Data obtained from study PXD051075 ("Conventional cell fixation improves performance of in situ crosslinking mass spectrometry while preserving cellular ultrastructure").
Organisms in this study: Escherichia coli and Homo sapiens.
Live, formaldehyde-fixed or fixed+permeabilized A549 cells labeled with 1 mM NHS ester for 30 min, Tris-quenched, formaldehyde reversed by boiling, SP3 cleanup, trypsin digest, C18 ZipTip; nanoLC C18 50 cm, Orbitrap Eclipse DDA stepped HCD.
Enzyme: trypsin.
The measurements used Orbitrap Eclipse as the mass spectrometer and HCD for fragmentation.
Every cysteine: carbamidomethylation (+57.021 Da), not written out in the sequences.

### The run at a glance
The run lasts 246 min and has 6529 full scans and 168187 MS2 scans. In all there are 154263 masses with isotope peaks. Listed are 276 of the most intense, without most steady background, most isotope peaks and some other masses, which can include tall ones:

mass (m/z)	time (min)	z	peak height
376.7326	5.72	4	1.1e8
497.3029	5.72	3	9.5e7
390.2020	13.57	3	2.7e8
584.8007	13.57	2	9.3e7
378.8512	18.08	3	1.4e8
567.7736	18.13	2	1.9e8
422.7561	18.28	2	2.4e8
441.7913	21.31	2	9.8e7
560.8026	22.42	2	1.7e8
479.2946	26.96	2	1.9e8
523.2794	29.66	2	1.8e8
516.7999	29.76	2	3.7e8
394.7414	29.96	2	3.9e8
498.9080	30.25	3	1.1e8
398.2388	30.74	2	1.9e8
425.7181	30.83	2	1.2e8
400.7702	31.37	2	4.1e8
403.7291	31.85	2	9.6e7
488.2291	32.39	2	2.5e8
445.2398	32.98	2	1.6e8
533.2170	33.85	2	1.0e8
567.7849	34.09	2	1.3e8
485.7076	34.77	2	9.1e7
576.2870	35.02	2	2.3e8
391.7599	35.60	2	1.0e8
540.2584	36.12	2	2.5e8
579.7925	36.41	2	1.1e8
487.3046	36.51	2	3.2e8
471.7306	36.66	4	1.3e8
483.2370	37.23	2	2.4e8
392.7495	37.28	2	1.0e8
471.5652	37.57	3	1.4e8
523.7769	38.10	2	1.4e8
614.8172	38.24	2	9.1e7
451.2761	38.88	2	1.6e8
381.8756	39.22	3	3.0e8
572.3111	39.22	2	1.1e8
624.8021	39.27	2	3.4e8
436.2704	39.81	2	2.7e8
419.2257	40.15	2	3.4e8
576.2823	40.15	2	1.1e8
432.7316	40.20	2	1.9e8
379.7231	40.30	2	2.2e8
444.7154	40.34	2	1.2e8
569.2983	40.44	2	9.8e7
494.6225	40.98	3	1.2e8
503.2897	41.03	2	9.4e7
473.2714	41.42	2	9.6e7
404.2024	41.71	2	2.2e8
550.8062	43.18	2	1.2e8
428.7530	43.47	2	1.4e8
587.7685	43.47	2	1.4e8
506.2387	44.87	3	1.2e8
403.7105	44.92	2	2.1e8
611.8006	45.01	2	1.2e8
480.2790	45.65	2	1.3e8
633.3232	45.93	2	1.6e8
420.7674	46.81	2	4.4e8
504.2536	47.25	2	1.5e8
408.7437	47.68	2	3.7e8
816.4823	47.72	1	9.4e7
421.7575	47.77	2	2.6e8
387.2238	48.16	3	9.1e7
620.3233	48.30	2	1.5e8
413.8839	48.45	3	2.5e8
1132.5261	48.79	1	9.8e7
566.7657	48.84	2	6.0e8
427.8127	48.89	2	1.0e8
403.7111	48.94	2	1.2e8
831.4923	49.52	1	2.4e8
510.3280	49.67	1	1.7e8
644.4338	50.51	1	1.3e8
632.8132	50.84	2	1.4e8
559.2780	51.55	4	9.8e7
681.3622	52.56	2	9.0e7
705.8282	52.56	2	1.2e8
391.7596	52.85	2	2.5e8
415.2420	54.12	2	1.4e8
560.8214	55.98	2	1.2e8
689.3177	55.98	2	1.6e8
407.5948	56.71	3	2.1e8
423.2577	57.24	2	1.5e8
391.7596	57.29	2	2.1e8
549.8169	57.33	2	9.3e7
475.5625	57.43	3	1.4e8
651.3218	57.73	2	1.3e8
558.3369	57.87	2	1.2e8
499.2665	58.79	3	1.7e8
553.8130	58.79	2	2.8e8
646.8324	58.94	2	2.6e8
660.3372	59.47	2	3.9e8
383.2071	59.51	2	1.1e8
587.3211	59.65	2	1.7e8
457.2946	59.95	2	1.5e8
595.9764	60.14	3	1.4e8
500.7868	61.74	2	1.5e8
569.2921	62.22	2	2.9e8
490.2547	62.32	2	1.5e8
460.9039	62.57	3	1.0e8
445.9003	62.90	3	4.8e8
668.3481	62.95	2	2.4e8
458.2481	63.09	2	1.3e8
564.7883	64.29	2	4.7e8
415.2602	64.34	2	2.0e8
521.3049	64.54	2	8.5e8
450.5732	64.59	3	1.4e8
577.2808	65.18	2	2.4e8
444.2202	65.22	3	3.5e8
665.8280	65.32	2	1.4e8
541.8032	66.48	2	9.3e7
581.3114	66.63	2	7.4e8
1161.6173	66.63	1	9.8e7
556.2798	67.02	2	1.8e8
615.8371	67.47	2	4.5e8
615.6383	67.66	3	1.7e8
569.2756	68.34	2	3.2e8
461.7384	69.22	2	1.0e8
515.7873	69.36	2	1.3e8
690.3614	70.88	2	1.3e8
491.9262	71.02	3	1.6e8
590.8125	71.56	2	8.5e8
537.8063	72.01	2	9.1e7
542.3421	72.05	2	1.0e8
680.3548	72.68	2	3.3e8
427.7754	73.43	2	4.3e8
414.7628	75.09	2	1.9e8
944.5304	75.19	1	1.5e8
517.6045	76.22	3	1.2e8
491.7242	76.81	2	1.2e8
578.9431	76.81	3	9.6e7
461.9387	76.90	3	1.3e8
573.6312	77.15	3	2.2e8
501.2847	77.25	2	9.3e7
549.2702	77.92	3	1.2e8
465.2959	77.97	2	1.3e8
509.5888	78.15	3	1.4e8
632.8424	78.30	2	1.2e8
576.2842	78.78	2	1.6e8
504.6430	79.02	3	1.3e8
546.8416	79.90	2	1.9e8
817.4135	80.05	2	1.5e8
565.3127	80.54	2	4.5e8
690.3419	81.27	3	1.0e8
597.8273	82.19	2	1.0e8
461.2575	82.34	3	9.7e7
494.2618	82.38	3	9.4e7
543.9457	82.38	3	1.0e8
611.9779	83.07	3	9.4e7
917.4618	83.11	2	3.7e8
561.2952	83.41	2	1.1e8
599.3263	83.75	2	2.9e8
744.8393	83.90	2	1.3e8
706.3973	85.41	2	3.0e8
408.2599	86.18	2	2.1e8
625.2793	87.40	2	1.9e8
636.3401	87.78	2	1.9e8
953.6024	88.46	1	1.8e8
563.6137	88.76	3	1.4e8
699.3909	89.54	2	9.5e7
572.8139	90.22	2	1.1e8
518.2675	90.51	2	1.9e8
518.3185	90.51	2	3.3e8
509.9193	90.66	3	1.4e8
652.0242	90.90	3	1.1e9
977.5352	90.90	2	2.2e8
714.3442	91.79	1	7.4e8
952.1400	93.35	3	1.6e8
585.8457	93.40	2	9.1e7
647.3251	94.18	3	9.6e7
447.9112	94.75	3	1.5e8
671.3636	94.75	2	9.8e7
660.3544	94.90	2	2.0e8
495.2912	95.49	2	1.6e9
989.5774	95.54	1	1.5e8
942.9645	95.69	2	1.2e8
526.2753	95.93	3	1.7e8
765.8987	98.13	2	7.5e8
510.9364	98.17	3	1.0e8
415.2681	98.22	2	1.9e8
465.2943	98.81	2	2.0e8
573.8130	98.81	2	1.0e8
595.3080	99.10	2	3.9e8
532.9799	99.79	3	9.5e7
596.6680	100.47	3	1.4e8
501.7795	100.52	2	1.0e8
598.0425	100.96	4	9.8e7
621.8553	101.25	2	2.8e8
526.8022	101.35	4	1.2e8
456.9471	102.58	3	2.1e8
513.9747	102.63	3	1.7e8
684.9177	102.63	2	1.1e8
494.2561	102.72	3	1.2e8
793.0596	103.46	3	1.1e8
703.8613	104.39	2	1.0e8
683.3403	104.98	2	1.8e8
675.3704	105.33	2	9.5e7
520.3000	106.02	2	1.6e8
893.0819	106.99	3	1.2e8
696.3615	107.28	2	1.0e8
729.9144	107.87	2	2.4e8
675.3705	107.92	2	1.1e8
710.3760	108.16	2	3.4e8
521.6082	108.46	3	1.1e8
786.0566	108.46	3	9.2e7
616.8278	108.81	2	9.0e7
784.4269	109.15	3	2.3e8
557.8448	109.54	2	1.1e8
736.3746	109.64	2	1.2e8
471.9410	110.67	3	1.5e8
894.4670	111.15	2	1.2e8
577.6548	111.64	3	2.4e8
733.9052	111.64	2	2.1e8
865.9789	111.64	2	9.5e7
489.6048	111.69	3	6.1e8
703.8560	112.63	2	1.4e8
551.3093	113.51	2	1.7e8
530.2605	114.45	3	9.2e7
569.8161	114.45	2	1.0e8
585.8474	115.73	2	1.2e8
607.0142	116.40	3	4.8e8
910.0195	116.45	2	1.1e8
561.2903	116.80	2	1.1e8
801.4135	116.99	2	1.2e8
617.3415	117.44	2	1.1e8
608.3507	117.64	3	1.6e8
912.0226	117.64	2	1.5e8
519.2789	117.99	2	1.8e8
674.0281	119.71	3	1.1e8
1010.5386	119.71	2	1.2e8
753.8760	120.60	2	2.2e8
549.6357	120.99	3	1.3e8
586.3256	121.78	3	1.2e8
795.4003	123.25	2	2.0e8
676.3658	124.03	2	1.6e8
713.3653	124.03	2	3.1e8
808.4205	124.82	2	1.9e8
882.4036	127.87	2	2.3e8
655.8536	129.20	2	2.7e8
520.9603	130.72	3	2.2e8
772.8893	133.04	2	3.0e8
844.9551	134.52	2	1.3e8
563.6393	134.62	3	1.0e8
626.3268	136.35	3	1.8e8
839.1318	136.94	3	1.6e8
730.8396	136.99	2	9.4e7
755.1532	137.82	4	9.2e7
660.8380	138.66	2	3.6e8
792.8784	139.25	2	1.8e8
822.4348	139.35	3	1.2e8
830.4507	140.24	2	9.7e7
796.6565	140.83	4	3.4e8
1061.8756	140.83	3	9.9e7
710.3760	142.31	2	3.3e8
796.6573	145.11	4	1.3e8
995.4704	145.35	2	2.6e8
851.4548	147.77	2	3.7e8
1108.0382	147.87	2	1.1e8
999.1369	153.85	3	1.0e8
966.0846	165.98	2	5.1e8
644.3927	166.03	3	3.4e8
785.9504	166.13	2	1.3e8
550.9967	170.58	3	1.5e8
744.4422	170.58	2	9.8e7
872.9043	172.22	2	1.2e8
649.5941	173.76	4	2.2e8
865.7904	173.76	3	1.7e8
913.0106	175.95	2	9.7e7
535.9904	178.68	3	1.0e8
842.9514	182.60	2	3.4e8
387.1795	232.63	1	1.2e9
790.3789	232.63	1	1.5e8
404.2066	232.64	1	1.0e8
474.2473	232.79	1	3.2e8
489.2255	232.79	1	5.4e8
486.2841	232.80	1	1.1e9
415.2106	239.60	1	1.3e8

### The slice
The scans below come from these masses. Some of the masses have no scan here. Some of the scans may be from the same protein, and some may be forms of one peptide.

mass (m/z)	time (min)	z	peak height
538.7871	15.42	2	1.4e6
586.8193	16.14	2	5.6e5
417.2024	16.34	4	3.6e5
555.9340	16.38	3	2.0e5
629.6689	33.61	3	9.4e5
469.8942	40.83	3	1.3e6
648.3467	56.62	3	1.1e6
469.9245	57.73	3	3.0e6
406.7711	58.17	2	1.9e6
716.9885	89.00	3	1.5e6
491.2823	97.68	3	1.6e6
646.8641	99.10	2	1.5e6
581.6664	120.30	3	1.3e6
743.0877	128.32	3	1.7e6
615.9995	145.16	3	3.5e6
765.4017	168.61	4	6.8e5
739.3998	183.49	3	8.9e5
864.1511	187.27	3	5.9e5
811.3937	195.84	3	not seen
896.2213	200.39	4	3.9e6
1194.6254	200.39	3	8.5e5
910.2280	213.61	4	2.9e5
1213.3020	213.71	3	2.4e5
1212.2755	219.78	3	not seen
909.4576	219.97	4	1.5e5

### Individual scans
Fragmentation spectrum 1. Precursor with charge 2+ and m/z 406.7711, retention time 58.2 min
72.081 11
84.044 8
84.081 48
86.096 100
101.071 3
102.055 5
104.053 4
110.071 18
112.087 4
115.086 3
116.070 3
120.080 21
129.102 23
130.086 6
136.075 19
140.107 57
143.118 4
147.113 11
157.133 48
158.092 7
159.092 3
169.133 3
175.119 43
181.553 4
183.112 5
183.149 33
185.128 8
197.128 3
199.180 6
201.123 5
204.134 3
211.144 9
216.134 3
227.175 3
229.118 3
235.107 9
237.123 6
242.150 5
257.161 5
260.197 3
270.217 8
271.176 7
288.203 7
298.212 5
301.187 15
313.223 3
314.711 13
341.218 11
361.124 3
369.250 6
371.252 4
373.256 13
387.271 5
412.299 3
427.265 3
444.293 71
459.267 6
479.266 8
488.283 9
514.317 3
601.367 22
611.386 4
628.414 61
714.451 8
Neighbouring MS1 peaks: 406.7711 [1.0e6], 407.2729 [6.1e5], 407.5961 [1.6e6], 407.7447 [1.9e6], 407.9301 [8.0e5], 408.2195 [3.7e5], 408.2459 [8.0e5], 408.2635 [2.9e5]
ID: ALK(prop)GVLR
Certainty: 90%
Protein: Zinc finger RNA-binding protein (ZFR, Q96KR1)
Ions assigned:
- immonium L/I, 86.10
- y4, 444.29
- y5, 628.41
- a2, 157.13
- y1, 175.12
- y5++, 314.71
- immonium V, 72.08
- K(prop)GV internal, 341.22
- b2, 185.13
- LK(prop)-CO internal, 270.22
- y2-NH3, 271.18
- y1-NH3, 158.09
- y2, 288.20
- b3, 369.25
- K(prop)G internal, 242.15
- y3, 387.27
- LK(prop) internal, 298.21
- y5-NH3, 611.39
- immonium R-NH3, 112.09
- y6++, 371.25
- y4-NH3, 427.27

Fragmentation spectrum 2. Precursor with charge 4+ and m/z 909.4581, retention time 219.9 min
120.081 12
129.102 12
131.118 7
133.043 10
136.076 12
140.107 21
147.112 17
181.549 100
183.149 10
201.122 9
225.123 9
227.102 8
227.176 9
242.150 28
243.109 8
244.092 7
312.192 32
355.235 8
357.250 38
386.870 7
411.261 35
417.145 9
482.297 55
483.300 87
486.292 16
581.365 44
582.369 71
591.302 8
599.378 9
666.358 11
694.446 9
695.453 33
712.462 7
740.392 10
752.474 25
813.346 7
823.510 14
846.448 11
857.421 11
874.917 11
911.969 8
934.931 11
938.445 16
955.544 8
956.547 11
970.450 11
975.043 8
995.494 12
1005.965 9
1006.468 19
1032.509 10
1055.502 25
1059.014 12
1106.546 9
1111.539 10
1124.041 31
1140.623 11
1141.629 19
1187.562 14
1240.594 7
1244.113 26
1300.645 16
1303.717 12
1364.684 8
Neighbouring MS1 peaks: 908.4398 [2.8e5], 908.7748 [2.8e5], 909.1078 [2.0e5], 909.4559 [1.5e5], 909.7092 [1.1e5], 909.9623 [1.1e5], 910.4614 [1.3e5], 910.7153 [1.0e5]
ID: AGPSDSNLDGTVTEMAIHAAAVLLCGQNELLEPLK
Certainty: 90%
Protein: E3 ubiquitin-protein ligase RNF213 (RNF213, Q63HN8)
Ions assigned:
- y5-H2O, 581.37
- y3, 357.25
- y1, 147.11
- y11, 1300.65
- y4, 486.29
- y1-H2O, 129.10
- y10, 1140.62
- immonium C(cam), 133.04
- b23++, 1111.54
- y5, 599.38
- y6-H2O, 694.45
- y8, 955.54
- y6, 712.46

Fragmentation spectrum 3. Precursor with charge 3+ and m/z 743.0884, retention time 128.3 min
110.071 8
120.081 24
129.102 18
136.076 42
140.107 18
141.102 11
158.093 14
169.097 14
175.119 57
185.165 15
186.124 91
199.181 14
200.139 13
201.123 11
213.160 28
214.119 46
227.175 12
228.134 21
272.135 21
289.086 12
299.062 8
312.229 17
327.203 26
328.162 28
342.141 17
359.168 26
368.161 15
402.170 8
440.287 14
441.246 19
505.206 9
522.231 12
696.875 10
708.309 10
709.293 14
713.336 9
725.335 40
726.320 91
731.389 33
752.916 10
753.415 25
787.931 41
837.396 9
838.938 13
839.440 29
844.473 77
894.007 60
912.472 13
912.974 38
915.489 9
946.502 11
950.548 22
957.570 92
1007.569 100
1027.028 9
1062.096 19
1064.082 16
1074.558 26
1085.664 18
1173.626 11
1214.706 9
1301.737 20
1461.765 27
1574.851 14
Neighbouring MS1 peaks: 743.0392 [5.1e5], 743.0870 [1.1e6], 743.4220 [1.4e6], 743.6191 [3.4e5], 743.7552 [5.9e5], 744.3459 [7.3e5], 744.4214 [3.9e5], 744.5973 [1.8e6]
ID: NVNLVLLCSEKPSK(prop)TLLSR
Certainty: 55%
Close rivals: something else (45%)
Protein: Zinc finger RNA-binding protein (ZFR, Q96KR1), if the peptide is right
Ions assigned:
- y17++, 1007.57
- y8, 957.57
- a2, 186.12
- y14++, 844.47
- y15++, 894.01
- y1, 175.12
- b2, 214.12
- y13++, 787.93
- y12++, 731.39
- LV internal, 213.16
- b3, 328.16
- y12, 1461.77
- VNL internal, 327.20
- y16++, 950.55
- NL internal, 228.13
- y11, 1301.74
- b4, 441.25
- y9, 1085.66
- LV-CO internal, 185.17
- NLVL internal, 440.29
- LL-CO internal, 199.18
- y13, 1574.85
- y1-NH3, 158.09
- NL-CO internal, 200.14
- LL internal, 227.18
- LS internal, 201.12
- y10, 1214.71
- CSEK internal, 505.21

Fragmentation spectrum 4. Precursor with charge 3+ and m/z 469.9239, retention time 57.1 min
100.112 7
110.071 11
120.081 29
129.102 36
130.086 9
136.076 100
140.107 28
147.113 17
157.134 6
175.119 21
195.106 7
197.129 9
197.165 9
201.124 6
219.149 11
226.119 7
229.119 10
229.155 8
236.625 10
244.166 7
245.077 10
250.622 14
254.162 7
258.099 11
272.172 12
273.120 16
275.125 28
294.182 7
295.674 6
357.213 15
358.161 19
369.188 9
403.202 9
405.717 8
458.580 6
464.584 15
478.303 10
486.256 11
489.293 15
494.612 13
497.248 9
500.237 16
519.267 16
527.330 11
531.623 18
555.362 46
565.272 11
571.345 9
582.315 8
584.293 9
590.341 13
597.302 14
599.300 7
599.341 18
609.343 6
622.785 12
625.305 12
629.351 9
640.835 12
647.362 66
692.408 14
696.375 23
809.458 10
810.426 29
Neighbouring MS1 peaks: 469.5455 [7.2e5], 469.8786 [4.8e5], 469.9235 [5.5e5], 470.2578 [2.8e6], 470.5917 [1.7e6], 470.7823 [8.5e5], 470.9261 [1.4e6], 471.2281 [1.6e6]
ID: HHPQVLSMK(prop)FK
Certainty: 90%
Protein: Bifunctional purine biosynthesis protein ATIC (ATIC, P31939)
Ions assigned:
- y1-H2O, 129.10
- immonium F, 120.08
- b2, 275.13
- y5, 696.38
- y1, 147.11
- b4, 500.24
- b4++, 250.62
- immonium H, 110.07
- y6, 809.46
- y3, 478.30
- y1-NH3, 130.09
- b5, 599.30
- y2, 294.18
- y4, 609.34

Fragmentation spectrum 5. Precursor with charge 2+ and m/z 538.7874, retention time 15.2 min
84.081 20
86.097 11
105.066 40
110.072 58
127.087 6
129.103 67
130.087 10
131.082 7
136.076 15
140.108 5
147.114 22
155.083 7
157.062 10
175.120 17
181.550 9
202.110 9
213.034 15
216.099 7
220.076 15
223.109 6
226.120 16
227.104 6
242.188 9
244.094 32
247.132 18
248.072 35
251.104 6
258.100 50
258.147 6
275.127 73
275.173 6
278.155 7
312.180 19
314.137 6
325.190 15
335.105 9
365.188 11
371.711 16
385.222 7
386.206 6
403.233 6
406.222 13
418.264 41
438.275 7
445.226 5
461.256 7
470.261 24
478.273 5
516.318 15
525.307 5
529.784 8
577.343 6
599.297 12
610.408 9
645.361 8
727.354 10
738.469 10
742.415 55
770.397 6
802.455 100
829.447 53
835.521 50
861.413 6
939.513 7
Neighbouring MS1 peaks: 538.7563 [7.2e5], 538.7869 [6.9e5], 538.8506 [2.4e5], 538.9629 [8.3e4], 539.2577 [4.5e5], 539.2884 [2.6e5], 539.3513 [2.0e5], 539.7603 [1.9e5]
Relative to scan 4, the neutral mass is about 331.19 Da lighter. Shared peaks include scan 4's b2 and y1. Shifted by that mass: scan 4's y4 to 278.16 (y2 here), y5 to 365.19 (y3 here), y6 to 478.27 (y4 here).
ID: HHPQVLSMK
Certainty: 99%
Protein: Bifunctional purine biosynthesis protein ATIC (ATIC, P31939)
Ions assigned:
- y7, 802.46
- b2, 275.13
- y1-H2O, 129.10
- immonium H, 110.07
- y8++, 470.26
- y1, 147.11
- immonium K-NH3, 84.08
- a2, 247.13
- PQV internal, 325.19
- y3, 365.19
- immonium L/I, 86.10
- y1-NH3, 130.09
- precursor-H2O++, 529.78
- PQVL internal, 438.28
- y8, 939.51
- y2, 278.16
- y8-H2O++, 461.26
- y5, 577.34
- y4, 478.27
- PQVLS internal, 525.31

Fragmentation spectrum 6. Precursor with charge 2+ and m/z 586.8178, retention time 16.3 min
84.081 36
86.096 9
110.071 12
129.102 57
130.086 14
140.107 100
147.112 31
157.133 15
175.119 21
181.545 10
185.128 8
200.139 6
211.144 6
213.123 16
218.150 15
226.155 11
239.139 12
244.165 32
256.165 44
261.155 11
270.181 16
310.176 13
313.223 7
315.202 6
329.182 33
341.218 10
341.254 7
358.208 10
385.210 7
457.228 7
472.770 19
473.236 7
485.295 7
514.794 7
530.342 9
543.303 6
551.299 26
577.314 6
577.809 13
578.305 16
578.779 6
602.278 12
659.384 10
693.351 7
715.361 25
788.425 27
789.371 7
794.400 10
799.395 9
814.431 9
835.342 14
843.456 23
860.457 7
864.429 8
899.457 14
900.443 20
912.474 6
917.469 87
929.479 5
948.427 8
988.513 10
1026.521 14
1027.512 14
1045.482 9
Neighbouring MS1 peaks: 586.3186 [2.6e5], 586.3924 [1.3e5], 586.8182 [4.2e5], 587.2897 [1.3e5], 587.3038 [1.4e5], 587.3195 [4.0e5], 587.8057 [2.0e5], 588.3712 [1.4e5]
ID: AK(prop)EEERLNK
Certainty: 90%
Protein: Very-long-chain (3R)-3-hydroxyacyl-CoA dehydratase 3 (HACD3, Q9P035)
Ions assigned:
- y7, 917.47
- y1-H2O, 129.10
- b2, 256.17
- immonium K-NH3, 84.08
- y1, 147.11
- y6, 788.43
- y8++, 551.30
- y7-NH3, 900.44
- precursor-NH3++, 578.31
- y7-H2O, 899.46
- y1-NH3, 130.09
- b8, 1026.52
- precursor-H2O++, 577.81
- b2-NH3, 239.14
- y2, 261.16
- y5, 659.38
- immonium L/I, 86.10
- b6, 799.40
- y4, 530.34
- b3, 385.21
- b7, 912.47

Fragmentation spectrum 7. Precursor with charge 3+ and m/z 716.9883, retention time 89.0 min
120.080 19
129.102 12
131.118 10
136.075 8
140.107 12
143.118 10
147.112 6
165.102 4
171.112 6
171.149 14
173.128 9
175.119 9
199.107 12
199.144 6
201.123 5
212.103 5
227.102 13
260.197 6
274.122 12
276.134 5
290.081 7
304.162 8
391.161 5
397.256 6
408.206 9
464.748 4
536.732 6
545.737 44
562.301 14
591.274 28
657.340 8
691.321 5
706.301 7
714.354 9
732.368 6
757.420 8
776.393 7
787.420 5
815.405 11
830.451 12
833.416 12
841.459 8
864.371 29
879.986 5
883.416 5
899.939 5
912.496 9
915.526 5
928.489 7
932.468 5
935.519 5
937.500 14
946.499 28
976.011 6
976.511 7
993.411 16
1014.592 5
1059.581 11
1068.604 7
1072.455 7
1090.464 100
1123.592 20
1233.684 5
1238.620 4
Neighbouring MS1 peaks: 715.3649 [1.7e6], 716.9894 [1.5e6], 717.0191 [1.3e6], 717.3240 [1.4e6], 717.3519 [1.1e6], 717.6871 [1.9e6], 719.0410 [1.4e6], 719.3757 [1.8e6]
ID: LCECSFNDPNAK(prop)EMHLK
Certainty: 90%
Protein: Zinc finger RNA-binding protein (ZFR, Q96KR1)
Ions assigned:
- y9, 1123.59
- immonium F, 120.08
- b16-NH3++, 993.41
- y9++, 562.30
- b2, 274.12
- y1-H2O, 129.10
- y7, 912.50
- y6, 841.46
- y5, 657.34
- y3, 397.26
- y1, 147.11
- y2, 260.20
- y10, 1238.62

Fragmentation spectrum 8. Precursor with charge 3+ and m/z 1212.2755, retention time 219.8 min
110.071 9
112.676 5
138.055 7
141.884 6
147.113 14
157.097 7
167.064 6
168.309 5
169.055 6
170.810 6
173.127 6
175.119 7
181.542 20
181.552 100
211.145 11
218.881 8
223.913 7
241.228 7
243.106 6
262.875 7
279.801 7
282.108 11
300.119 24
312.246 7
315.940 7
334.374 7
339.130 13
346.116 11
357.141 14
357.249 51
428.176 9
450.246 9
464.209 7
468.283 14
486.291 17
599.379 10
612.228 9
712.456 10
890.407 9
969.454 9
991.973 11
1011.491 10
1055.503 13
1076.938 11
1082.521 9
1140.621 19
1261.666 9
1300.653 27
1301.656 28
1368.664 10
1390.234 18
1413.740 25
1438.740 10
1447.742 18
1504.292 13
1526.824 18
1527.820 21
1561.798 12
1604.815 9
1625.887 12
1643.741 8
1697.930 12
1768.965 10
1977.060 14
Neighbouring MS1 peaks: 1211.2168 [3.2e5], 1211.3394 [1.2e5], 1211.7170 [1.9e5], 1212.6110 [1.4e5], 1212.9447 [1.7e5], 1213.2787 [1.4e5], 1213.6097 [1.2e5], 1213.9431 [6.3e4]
The same neutral mass as scan 2, at another charge and at about the same time. Shared peaks include that scan's y1, y3, y4, y5, y6, y10 and y11.
ID: AGPSDSNLDGTVTEMAIHAAAVLLCGQNELLEPLK
Certainty: 90%
Protein: E3 ubiquitin-protein ligase RNF213 (RNF213, Q63HN8)
Ions assigned:
- y3, 357.25
- y11 isotope, 1301.66
- y11, 1300.65
- y12, 1413.74
- PSD internal, 300.12
- y13 isotope, 1527.82
- y10, 1140.62
- y13, 1526.82
- y4, 486.29
- y4-H2O, 468.28
- y1, 147.11
- GPSD internal, 357.14
- y14, 1625.89
- CGQ internal, 346.12
- PSD-H2O internal, 282.11
- y27-NH3++, 1438.74
- y5, 599.38
- y6, 712.46
- immonium H, 110.07
- b7-NH3, 612.23
- b5, 428.18

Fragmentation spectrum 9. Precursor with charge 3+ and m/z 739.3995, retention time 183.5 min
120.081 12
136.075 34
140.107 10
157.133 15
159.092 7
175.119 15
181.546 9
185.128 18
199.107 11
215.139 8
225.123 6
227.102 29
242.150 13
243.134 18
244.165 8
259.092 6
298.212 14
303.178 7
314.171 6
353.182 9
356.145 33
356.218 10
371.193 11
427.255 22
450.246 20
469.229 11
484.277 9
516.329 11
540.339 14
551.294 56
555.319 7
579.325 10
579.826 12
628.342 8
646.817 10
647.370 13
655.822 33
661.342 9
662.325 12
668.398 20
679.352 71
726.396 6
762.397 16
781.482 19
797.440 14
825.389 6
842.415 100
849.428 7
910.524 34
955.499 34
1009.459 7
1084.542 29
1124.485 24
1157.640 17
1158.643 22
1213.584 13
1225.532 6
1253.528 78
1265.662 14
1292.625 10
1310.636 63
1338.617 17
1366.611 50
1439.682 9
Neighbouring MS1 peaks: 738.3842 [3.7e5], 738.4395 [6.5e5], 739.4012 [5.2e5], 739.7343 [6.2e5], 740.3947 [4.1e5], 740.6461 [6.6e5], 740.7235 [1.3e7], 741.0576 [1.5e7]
ID: unassigned

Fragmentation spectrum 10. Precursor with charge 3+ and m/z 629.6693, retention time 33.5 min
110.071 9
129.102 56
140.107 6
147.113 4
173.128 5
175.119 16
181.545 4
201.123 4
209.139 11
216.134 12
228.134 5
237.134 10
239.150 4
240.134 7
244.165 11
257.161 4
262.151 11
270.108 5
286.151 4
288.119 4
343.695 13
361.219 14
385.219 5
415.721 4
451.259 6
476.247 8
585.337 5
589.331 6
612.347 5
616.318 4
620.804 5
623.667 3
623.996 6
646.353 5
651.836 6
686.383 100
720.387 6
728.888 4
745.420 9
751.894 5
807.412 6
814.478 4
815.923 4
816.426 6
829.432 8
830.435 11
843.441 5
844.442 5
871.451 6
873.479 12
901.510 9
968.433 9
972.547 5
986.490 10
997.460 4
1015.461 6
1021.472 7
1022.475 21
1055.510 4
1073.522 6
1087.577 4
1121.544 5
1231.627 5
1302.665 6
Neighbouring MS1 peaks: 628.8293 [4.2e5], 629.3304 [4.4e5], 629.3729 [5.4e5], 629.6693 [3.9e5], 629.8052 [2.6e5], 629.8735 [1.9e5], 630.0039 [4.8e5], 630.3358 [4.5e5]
ID: KQQSIAGSADSKPIDVSR
Certainty: 99%
Protein: Aminoacyl tRNA synthase complex-interacting multifunctional protein 1 (AIMP1, Q12904)
Ions assigned:
- y6, 686.38
- y1, 175.12
- y3, 361.22
- y6++, 343.70
- SK internal, 216.13
- y2, 262.15
- b10, 986.49
- y8, 901.51
- y4, 476.25
- b2-NH3, 240.13
- precursor-NH3+++, 624.00
- b11, 1073.52
- y16-NH3++, 807.41
- y13++, 651.84
- y5, 589.33
- y16++ isotope, 816.43
- y13, 1302.67
- y8++, 451.26
- y15++, 751.89
- SI-CO internal, 173.13
- b3, 385.22
- y12, 1231.63
- b5, 585.34
- b2, 257.16
- b2-H2O, 239.15
- y7, 814.48
- y16++, 815.92
- b11-H2O, 1055.51
- SI internal, 201.12
- y12++, 616.32
- y10, 1087.58
- precursor-H2O+++, 623.67

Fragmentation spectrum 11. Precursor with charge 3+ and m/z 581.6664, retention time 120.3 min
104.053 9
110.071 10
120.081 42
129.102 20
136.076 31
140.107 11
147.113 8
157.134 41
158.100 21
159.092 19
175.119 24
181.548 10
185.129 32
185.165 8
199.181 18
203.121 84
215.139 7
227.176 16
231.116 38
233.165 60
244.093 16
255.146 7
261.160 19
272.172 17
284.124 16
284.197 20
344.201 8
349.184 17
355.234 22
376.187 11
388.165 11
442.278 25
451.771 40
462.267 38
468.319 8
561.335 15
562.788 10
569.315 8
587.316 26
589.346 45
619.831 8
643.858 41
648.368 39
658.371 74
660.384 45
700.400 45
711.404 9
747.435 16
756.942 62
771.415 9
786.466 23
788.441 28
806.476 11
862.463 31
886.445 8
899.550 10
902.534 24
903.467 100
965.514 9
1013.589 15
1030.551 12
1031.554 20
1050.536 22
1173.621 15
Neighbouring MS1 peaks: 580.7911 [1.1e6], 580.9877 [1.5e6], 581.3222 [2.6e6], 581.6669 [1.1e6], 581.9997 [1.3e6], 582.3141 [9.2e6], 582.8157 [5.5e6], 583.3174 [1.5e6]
ID: MVILLCNLKPAK(prop)MR
Certainty: 80%
Close rivals: something else (20%)
Protein: Aminoacyl tRNA synthase complex-interacting multifunctional protein 1 (AIMP1, Q12904), if the peptide is right
Ions assigned:
- a2, 203.12
- y5, 658.37
- y12++, 756.94
- y11++, 700.40
- y10++, 643.86
- b2, 231.12
- y9++, 587.32
- y1, 175.12
- y6, 786.47
- y9, 1173.62
- y8, 1013.59
- LCN internal, 388.17
- y13++, 806.48
- y7, 899.55
- immonium M, 104.05
- b3, 344.20

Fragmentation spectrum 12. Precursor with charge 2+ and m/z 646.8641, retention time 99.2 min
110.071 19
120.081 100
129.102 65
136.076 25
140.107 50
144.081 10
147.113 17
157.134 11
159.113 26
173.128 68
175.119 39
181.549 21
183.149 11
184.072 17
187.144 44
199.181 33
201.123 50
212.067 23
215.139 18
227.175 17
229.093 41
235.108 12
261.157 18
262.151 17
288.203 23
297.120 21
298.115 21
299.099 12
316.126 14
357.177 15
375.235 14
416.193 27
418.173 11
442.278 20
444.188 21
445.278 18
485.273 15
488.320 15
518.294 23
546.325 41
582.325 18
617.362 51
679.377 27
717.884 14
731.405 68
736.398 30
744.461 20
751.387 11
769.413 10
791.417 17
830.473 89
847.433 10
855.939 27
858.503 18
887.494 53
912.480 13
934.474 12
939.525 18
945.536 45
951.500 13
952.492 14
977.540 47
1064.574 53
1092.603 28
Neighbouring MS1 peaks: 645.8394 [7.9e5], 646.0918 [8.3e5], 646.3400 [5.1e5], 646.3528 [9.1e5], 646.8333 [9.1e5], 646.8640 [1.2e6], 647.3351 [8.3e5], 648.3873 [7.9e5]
ID: SLFSNVVTK(prop)NK
Certainty: 90%
Protein: Bifunctional purine biosynthesis protein ATIC (ATIC, P31939)
Ions assigned:
- immonium F, 120.08
- a2, 173.13
- y1-H2O, 129.10
- b2, 201.12
- y8, 945.54
- y4, 546.33
- y9, 1092.60
- y6, 744.46
- y7, 858.50
- y3, 445.28
- y2, 261.16
- y1, 147.11

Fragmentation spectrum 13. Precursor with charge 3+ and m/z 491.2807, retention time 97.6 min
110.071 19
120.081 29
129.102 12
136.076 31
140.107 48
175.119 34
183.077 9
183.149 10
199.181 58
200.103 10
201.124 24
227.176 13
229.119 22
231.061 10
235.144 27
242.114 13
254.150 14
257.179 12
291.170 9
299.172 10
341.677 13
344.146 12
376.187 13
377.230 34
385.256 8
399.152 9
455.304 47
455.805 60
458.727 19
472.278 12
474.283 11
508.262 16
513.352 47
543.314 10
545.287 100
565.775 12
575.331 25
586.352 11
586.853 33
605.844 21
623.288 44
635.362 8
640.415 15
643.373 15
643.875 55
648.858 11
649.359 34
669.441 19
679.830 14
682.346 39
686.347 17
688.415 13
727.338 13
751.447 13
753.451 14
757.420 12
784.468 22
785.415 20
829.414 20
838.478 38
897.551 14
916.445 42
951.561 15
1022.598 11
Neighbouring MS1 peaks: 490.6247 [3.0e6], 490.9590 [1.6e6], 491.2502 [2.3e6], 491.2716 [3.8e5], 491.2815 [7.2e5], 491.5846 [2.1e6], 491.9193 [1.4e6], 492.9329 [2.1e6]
ID: AQDLFLDGVPLRK
Certainty: 90%
Protein: E3 ubiquitin-protein ligase RNF213 (RNF213, Q63HN8)
Ions assigned:
- y4, 513.35
- immonium F, 120.08
- y7, 784.47
- y6, 669.44
- y8, 897.55
- y4++, 257.18
- y1-H2O, 129.10
- b2, 200.10
- b2-NH3, 183.08
Probable second peptide in the scan: ITREEGVLTLWR, charge 3, m/z 491.61; its peaks: y1 175.12, y3 474.28, y4 575.33, b6 686.35, y5 688.42, b7 785.42

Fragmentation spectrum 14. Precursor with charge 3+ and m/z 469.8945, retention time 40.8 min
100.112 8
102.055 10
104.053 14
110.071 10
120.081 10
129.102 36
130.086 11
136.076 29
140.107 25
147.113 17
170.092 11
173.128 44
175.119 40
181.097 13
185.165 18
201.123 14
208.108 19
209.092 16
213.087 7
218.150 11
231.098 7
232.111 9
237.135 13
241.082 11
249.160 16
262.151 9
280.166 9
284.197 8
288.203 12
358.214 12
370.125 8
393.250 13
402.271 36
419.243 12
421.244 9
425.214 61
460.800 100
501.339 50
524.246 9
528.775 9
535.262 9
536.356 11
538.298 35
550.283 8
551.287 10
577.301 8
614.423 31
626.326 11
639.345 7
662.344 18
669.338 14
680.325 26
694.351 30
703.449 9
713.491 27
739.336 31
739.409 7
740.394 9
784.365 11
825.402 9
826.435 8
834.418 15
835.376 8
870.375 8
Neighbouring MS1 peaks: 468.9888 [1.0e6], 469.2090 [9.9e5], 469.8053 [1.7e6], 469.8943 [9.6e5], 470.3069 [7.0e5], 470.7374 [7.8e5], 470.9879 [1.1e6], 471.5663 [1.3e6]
ID: VHGGTTADMIYSR
Certainty: 99%
Protein: E3 ubiquitin-protein ligase RNF213 (RNF213, Q63HN8)
Ions assigned:
- y3, 425.21
- y1, 175.12
- y4, 538.30
- b8, 739.34
- immonium Y, 136.08
- immonium M, 104.05
- y5, 669.34
- b2, 237.14
- y6, 784.37
- immonium H, 110.07
- y2, 262.15
- b6-H2O, 535.26
- b9, 870.38

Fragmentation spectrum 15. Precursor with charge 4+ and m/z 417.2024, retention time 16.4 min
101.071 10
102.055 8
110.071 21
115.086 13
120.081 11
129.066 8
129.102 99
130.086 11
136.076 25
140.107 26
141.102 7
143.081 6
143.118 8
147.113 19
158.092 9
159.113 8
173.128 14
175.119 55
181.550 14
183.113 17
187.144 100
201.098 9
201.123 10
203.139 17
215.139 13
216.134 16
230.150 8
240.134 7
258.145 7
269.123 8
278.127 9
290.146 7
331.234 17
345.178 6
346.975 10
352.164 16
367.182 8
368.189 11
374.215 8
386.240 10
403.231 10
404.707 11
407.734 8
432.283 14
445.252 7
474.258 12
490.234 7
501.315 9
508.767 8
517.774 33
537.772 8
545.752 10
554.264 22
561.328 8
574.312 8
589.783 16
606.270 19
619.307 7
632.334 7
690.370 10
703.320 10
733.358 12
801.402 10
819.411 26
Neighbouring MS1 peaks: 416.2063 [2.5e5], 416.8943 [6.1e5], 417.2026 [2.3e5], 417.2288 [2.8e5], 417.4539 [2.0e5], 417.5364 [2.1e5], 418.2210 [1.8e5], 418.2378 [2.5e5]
ID: QQGLRQDHPGQMDR
Certainty: 90%
Protein: E3 ubiquitin-protein ligase RNF213 (RNF213, Q63HN8)
Ions assigned:
- y1, 175.12
- immonium H, 110.07
- y5, 606.27
- y6++, 352.16
- b7-H2O++, 404.71
- a1, 101.07
- y6, 703.32
- y1-NH3, 158.09
- y2, 290.15

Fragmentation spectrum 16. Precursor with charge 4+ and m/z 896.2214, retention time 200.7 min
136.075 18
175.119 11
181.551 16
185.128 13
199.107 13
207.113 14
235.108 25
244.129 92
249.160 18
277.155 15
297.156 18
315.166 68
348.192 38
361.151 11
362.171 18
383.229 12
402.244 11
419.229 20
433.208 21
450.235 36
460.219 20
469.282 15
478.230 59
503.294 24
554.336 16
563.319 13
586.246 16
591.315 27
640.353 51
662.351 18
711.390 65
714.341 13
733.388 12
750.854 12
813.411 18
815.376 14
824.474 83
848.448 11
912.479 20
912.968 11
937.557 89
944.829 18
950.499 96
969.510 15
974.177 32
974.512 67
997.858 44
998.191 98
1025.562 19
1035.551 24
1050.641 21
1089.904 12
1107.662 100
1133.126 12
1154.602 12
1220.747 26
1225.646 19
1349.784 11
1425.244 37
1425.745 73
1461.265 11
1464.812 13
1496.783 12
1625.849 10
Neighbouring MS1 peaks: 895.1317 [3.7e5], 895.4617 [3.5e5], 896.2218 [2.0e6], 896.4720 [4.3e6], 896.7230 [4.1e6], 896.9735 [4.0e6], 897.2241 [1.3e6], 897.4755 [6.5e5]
ID: SGVAYIAAPSGSAADKVVIEACDELGIILAHTNLR
Certainty: 99%
Protein: Bifunctional purine biosynthesis protein ATIC (ATIC, P31939)
Ions assigned:
- y10, 1107.66
- y29+++ isotope, 998.19
- y27+++, 950.50
- b3, 244.13
- y8, 937.56
- y7, 824.47
- y27++ isotope, 1425.75
- b4, 315.17
- y28+++ isotope, 974.51
- y6, 711.39
- b5, 478.23
- y5, 640.35
- y29+++, 997.86
- AYI internal, 348.19
- y27++, 1425.24
- a5, 450.24
- y28+++, 974.18
- b6, 591.32
- y11, 1220.75
- AY internal, 235.11
- y4, 503.29
- y30+++, 1035.55
- y9, 1050.64
- b5-H2O, 460.22
- AYIA internal, 419.23
- y22++, 1225.65
- immonium Y, 136.08
- YI-CO internal, 249.16
- b4-H2O, 297.16
- b7, 662.35
- y10++, 554.34
- y17++, 969.51
- y8++, 469.28
- YI internal, 277.16
- AY-CO internal, 207.11
- IA internal, 185.13
- y13, 1464.81
- a6, 563.32
- y31+++, 1089.90
- b8, 733.39
- y16++, 912.97
- y15++, 848.45
- y1, 175.12
- y3, 402.24
- y12, 1349.78
- y31-NH3++, 1625.85

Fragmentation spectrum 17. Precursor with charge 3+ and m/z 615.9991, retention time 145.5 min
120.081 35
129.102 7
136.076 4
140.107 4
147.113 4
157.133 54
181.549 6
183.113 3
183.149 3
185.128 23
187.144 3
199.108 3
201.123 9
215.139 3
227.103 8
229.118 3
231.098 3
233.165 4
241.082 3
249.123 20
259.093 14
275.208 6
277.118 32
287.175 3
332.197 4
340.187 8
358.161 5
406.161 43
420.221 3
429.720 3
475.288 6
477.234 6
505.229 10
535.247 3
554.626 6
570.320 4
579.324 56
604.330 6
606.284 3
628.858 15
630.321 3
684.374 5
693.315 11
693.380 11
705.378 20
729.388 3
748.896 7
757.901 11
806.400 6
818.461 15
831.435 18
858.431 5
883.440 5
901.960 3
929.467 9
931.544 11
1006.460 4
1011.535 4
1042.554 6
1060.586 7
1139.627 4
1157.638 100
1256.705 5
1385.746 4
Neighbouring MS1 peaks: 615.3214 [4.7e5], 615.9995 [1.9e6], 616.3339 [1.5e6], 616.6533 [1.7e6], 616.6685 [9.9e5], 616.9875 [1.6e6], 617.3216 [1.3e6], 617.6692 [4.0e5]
ID: ALFEEVPELLTEAEKK
Certainty: 99%
Protein: Bifunctional purine biosynthesis protein ATIC (ATIC, P31939)
Ions assigned:
- y10, 1157.64
- y10++, 579.32
- a2, 157.13
- FEE internal, 406.16
- immonium F, 120.08
- FE internal, 277.12
- b2, 185.13
- y6, 705.38
- FE-CO internal, 249.12
- y14++, 831.44
- y11++, 628.86
- y7, 818.46
- EE internal, 259.09
- y12++, 693.38
- y8, 931.54
- y13++, 757.90
- FEEV internal, 505.23
- EV-CO internal, 201.12
- PE internal, 227.10
- PEL internal, 340.19
- y1-H2O, 129.10
- y13-H2O++, 748.90
- y9, 1060.59
- y2, 275.21
- y4, 475.29
- y5, 604.33
- y14+++, 554.63
- y11, 1256.71
- EEV internal, 358.16
- y12-H2O++, 684.37
- y1, 147.11
- b3, 332.20
- y12, 1385.75
- y10-H2O, 1139.63
- y10-H2O++, 570.32
- EV internal, 229.12
- LT internal, 215.14
- PE-CO internal, 199.11
- LT-CO internal, 187.14
- EE-H2O internal, 241.08
- TE internal, 231.10
Probable second peptide in the scan: DRVTSAVEALLSADSASR, charge 3, m/z 616.65; its peaks: y4 420.22, y5 535.25, y6 606.28, b6 630.32, y7 693.32, b7 729.39, y8 806.40, b8 858.43, b9 929.47, b10 1042.55

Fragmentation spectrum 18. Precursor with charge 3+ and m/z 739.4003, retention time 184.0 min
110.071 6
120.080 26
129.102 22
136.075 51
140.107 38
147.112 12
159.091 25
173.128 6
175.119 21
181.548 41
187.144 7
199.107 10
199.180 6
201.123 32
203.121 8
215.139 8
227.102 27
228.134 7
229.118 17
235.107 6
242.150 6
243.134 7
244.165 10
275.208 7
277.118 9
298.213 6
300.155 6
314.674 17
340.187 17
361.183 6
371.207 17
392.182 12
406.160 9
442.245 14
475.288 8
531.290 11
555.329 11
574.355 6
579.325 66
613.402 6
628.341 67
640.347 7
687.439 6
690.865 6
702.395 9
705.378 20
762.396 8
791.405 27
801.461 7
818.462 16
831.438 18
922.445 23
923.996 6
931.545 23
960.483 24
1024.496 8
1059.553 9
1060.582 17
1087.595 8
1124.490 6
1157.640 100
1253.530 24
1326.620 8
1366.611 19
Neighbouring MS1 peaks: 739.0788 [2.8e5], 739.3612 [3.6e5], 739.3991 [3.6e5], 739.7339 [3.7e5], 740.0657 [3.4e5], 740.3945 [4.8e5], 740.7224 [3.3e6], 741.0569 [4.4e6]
Against scan 17, the neutral mass is about 370.20 Da heavier. The peaks in common include scan 17's y2, y4, y6, y7, y8, y9, y10 and y10++. Moved by the same mass: that scan's b2 to 555.33 (b4 here), b3 to 702.40 (b5 here).
ID: WK(prop)ALFEEVPELLTEAEKK
Certainty: 55%
Close rivals: something else (45%)
Protein: Bifunctional purine biosynthesis protein ATIC (ATIC, P31939), if the peptide is right
Ions assigned:
- y10, 1157.64
- y10++, 579.33
- immonium F, 120.08
- immonium W, 159.09
- b7, 960.48
- y8, 931.55
- y1-H2O, 129.10
- y6, 705.38
- b6, 831.44
- b2, 371.21
- PEL internal, 340.19
- y9, 1060.58
- y7, 818.46
- b3, 442.25
- y1, 147.11
- b4, 555.33
- b8, 1059.55
- b5, 702.40
- FEE internal, 406.16
- y4, 475.29
- y2, 275.21
- b11-H2O++, 690.87

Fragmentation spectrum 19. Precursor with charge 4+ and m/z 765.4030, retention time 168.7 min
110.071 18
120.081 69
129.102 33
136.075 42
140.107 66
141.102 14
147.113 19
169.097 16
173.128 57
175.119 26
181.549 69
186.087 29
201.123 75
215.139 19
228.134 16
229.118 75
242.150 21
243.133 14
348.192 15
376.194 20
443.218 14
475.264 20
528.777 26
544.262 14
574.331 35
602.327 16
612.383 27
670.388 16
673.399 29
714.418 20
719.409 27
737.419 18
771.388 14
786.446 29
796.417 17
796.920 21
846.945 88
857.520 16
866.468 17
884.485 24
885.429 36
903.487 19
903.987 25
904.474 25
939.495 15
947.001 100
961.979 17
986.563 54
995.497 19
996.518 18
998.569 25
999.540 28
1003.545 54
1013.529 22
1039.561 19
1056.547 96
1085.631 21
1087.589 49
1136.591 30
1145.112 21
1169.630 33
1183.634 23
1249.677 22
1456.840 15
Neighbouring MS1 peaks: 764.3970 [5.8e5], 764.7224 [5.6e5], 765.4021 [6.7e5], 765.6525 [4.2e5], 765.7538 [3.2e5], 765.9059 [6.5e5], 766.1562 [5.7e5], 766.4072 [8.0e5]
ID: VELSDVQNPAISITENVLHFK(prop)AQGHGAK
Certainty: 35%
Close rivals: something else (65%)
Protein: Very-long-chain (3R)-3-hydroxyacyl-CoA dehydratase 3 (HACD3, Q9P035), if the peptide is right
Ions assigned:
- y17++, 947.00
- y15++, 846.95
- a2, 201.12
- b2, 229.12
- immonium F, 120.08
- y18++, 1003.55
- y20++, 1087.59
- b8, 885.43
- y1-H2O, 129.10
- y10, 1136.59
- y9, 999.54
- y16++ isotope, 903.99
- y11, 1249.68
- y14++ isotope, 796.92
- y1, 147.11
- y16++, 903.49
- immonium H, 110.07
- y14++, 796.42
- b7, 771.39
- b5, 544.26

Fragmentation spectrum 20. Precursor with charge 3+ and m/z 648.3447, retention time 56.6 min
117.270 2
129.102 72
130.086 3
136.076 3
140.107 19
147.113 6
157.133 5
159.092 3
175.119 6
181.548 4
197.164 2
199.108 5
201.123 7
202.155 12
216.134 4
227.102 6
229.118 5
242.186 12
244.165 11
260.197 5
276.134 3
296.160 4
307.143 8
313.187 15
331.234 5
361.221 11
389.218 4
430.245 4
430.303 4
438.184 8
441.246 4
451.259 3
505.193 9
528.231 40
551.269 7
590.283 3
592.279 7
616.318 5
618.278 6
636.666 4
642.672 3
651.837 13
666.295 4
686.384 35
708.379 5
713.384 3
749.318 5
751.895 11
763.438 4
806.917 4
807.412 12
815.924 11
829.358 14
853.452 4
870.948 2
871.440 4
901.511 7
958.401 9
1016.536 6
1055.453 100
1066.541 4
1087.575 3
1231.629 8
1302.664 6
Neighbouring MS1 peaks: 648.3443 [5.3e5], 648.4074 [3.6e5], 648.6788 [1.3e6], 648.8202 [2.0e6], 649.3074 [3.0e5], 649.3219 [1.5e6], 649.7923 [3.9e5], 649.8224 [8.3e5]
Against scan 10, this peptide measures about 56.03 Da heavier. Recurring here: that scan's y8++, y10, y12, y12++, y13, y13++, y15++ and y16++. Moved by the same mass: that scan's b2 to 313.19, b3 to 441.25.
ID: K(prop)QQSIAGSADSKPIDVSR
Certainty: 90%
Protein: Aminoacyl tRNA synthase complex-interacting multifunctional protein 1 (AIMP1, Q12904)
Ions assigned:
- y6, 686.38
- b2, 313.19
- y13++, 651.84
- y16-NH3++, 807.41
- y16++, 815.92
- y15++, 751.90
- y3, 361.22
- y12, 1231.63
- y8, 901.51
- y1, 175.12
- y13, 1302.66
- y9, 1016.54
- y12++, 616.32
- a1, 157.13
- y14++, 708.38
- b3, 441.25
- b2-NH3, 296.16
- y16-H2O++, 806.92
- y17-NH3++, 871.44
- y10, 1087.58
- y8++, 451.26
- precursor-NH3+++, 642.67
- y17-H2O++, 870.95

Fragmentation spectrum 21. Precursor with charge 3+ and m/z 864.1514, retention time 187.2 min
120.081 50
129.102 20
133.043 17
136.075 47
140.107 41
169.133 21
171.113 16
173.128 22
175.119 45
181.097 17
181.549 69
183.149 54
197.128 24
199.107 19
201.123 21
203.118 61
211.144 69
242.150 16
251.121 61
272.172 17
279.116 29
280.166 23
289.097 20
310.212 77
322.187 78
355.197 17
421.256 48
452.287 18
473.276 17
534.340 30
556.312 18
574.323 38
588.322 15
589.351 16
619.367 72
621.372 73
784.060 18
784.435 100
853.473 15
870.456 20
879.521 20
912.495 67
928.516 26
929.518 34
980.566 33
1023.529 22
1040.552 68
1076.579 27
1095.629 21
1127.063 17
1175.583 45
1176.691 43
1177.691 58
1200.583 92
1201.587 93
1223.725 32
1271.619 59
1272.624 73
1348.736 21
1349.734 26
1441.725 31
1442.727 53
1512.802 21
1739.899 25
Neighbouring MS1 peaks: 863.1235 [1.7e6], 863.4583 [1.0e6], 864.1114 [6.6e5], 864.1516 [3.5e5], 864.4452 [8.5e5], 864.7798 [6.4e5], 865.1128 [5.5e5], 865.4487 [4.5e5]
ID: ISSNPVAK(prop)IIYGDPVTFLPHLPR
Certainty: 40%
Close rivals: something else (60%)
Protein: E3 ubiquitin-protein ligase RNF213 (RNF213, Q63HN8), if the peptide is right
Ions assigned:
- y5, 619.37
- y10 isotope, 1177.69
- immonium F, 120.08
- immonium Y, 136.08
- y1, 175.12
- y10, 1176.69
- y8, 980.57
- y12 isotope, 1349.73
- a2, 173.13
- y12, 1348.74
- b2, 201.12
- y7, 879.52
- y2, 272.17
- b8, 853.47

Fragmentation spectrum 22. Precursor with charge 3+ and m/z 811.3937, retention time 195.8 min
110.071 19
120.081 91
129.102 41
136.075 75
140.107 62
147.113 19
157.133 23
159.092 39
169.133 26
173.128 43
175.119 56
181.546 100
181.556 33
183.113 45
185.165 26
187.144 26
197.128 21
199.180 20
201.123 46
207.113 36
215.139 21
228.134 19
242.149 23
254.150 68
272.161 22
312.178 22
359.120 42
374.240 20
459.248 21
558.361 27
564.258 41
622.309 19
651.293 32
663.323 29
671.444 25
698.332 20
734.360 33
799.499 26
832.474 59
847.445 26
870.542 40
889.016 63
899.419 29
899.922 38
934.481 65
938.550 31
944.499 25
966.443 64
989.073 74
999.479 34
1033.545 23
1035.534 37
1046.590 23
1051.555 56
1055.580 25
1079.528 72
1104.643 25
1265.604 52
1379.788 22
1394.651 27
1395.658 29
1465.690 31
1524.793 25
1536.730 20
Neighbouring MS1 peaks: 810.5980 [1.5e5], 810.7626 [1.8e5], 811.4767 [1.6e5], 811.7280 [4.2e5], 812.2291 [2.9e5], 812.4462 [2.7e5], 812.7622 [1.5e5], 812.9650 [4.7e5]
ID: LSAYSLGGFAAEWLSQEYFHR
Certainty: 99%
Protein: E3 ubiquitin-protein ligase RNF213 (RNF213, Q63HN8)
Ions assigned:
- immonium F, 120.08
- immonium Y, 136.08
- y8, 1079.53
- b3-H2O, 254.15
- y7, 966.44
- y1, 175.12
- y9, 1265.60
- b2, 201.12
- b2-H2O, 183.11
- a2, 173.13
- immonium W, 159.09
- y15++ isotope, 899.92
- y17++, 999.48
- y11, 1465.69
- y10 isotope, 1395.66
- y15++, 899.42
- y10, 1394.65
- b3, 272.16
- y2, 312.18
- y3, 459.25
- y12, 1536.73
- immonium H, 110.07
- y4, 622.31
- LGG internal, 228.13

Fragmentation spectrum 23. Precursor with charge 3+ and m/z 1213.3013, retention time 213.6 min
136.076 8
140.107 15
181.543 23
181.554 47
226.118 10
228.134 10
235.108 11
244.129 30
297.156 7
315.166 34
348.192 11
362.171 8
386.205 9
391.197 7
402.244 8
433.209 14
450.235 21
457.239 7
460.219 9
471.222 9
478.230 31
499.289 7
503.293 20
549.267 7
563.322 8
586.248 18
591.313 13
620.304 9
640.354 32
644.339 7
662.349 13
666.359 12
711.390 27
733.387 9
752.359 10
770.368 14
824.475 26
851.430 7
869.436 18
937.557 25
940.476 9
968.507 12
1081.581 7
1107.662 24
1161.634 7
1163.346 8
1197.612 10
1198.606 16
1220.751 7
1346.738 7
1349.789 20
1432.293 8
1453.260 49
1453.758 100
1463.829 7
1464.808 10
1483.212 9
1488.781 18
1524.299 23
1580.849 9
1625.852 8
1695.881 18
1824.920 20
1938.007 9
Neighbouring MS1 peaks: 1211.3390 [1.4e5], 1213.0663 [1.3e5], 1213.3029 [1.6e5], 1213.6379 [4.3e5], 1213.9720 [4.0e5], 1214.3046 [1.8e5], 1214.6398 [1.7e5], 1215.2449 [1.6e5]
Against scan 16, this peptide measures about 56.03 Da heavier. Recurring here: scan 16's y5, y6, y7, y8, y10, y11, y12 and y13. Moved by the same mass, divided by the ion's charge: scan 16's y27++ to 1453.26.
ID: SGVAYIAAPSGSAADK(prop)VVIEACDELGIILAHTNLR
Certainty: 85%
Close rivals: something else (15%)
Protein: Bifunctional purine biosynthesis protein ATIC (ATIC, P31939)
Ions assigned:
- y27++ isotope, 1453.76
- y27++, 1453.26
- b4, 315.17
- y5, 640.35
- b5, 478.23
- b3, 244.13
- y6, 711.39
- y7, 824.48
- y8, 937.56
- y10, 1107.66
- y29++, 1524.30
- a5, 450.24
- y12, 1349.79
- y16, 1824.92
- y4, 503.29
- y28++, 1488.78
- y15, 1695.88
- b6, 591.31
- b7, 662.35
- AYI internal, 348.19
- AY internal, 235.11
- y13, 1464.81
- b3-H2O, 226.12
- NL internal, 228.13
- y17, 1938.01
- PSGSAA internal, 471.22
- b8, 733.39
- b5-H2O, 460.22
- y30++, 1580.85
- immonium Y, 136.08
- y3, 402.24
- a6, 563.32
- b7-H2O, 644.34
- b4-H2O, 297.16
- GVAY internal, 391.20
- y11, 1220.75

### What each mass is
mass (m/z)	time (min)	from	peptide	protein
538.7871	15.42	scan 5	HHPQVLSMK	ATIC
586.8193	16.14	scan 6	AK(prop)EEERLNK	HACD3
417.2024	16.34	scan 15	QQGLRQDHPGQMDR	RNF213
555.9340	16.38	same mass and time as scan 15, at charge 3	QQGLRQDHPGQMDR	RNF213
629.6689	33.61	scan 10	KQQSIAGSADSKPIDVSR	AIMP1
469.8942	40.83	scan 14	VHGGTTADMIYSR	RNF213
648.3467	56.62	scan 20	K(prop)QQSIAGSADSKPIDVSR	AIMP1
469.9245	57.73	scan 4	HHPQVLSMK(prop)FK	ATIC
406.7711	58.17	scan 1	ALK(prop)GVLR	ZFR
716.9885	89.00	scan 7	LCECSFNDPNAK(prop)EMHLK	ZFR
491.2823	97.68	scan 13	AQDLFLDGVPLRK	RNF213
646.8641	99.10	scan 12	SLFSNVVTK(prop)NK	ATIC
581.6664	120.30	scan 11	MVILLCNLKPAK(prop)MR (uncertain)	AIMP1, if the peptide is right
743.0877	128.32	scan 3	NVNLVLLCSEKPSK(prop)TLLSR (uncertain)	ZFR, if the peptide is right
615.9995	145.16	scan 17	ALFEEVPELLTEAEKK	ATIC
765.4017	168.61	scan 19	VELSDVQNPAISITENVLHFK(prop)AQGHGAK (only a guess)	HACD3, if the peptide is right
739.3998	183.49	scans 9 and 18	WK(prop)ALFEEVPELLTEAEKK (uncertain)	ATIC, if the peptide is right
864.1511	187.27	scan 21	ISSNPVAK(prop)IIYGDPVTFLPHLPR (only a guess)	RNF213, if the peptide is right
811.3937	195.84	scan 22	LSAYSLGGFAAEWLSQEYFHR	RNF213
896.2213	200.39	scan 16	SGVAYIAAPSGSAADKVVIEACDELGIILAHTNLR	ATIC
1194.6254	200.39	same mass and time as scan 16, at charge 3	SGVAYIAAPSGSAADKVVIEACDELGIILAHTNLR	ATIC
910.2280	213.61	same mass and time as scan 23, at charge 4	SGVAYIAAPSGSAADK(prop)VVIEACDELGIILAHTNLR	ATIC
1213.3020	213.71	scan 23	SGVAYIAAPSGSAADK(prop)VVIEACDELGIILAHTNLR	ATIC
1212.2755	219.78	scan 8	AGPSDSNLDGTVTEMAIHAAAVLLCGQNELLEPLK	RNF213
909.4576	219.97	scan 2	AGPSDSNLDGTVTEMAIHAAAVLLCGQNELLEPLK	RNF213

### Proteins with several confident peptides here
- Scans 1 and 7: 2 peptides of Zinc finger RNA-binding protein (ZFR, Q96KR1). These scans cover residues 586-602 and 784-790 of its 1074 residues. Scan 3 may belong here too.
- Scans 2, 8, 13, 14, 15 and 22: 5 peptides of E3 ubiquitin-protein ligase RNF213 (RNF213, Q63HN8). These scans cover residues 2451-2463, 2728-2740, 3270-3290, 4313-4326 and 4432-4466 of its 5207 residues. Scan 21 may belong here too.
- Scans 4, 5, 12, 16, 17 and 23: 5 peptides of Bifunctional purine biosynthesis protein ATIC (ATIC, P31939). These scans cover residues 398-408, 469-479, 510-525 and 554-588 of its 592 residues. Scan 18 may belong here too.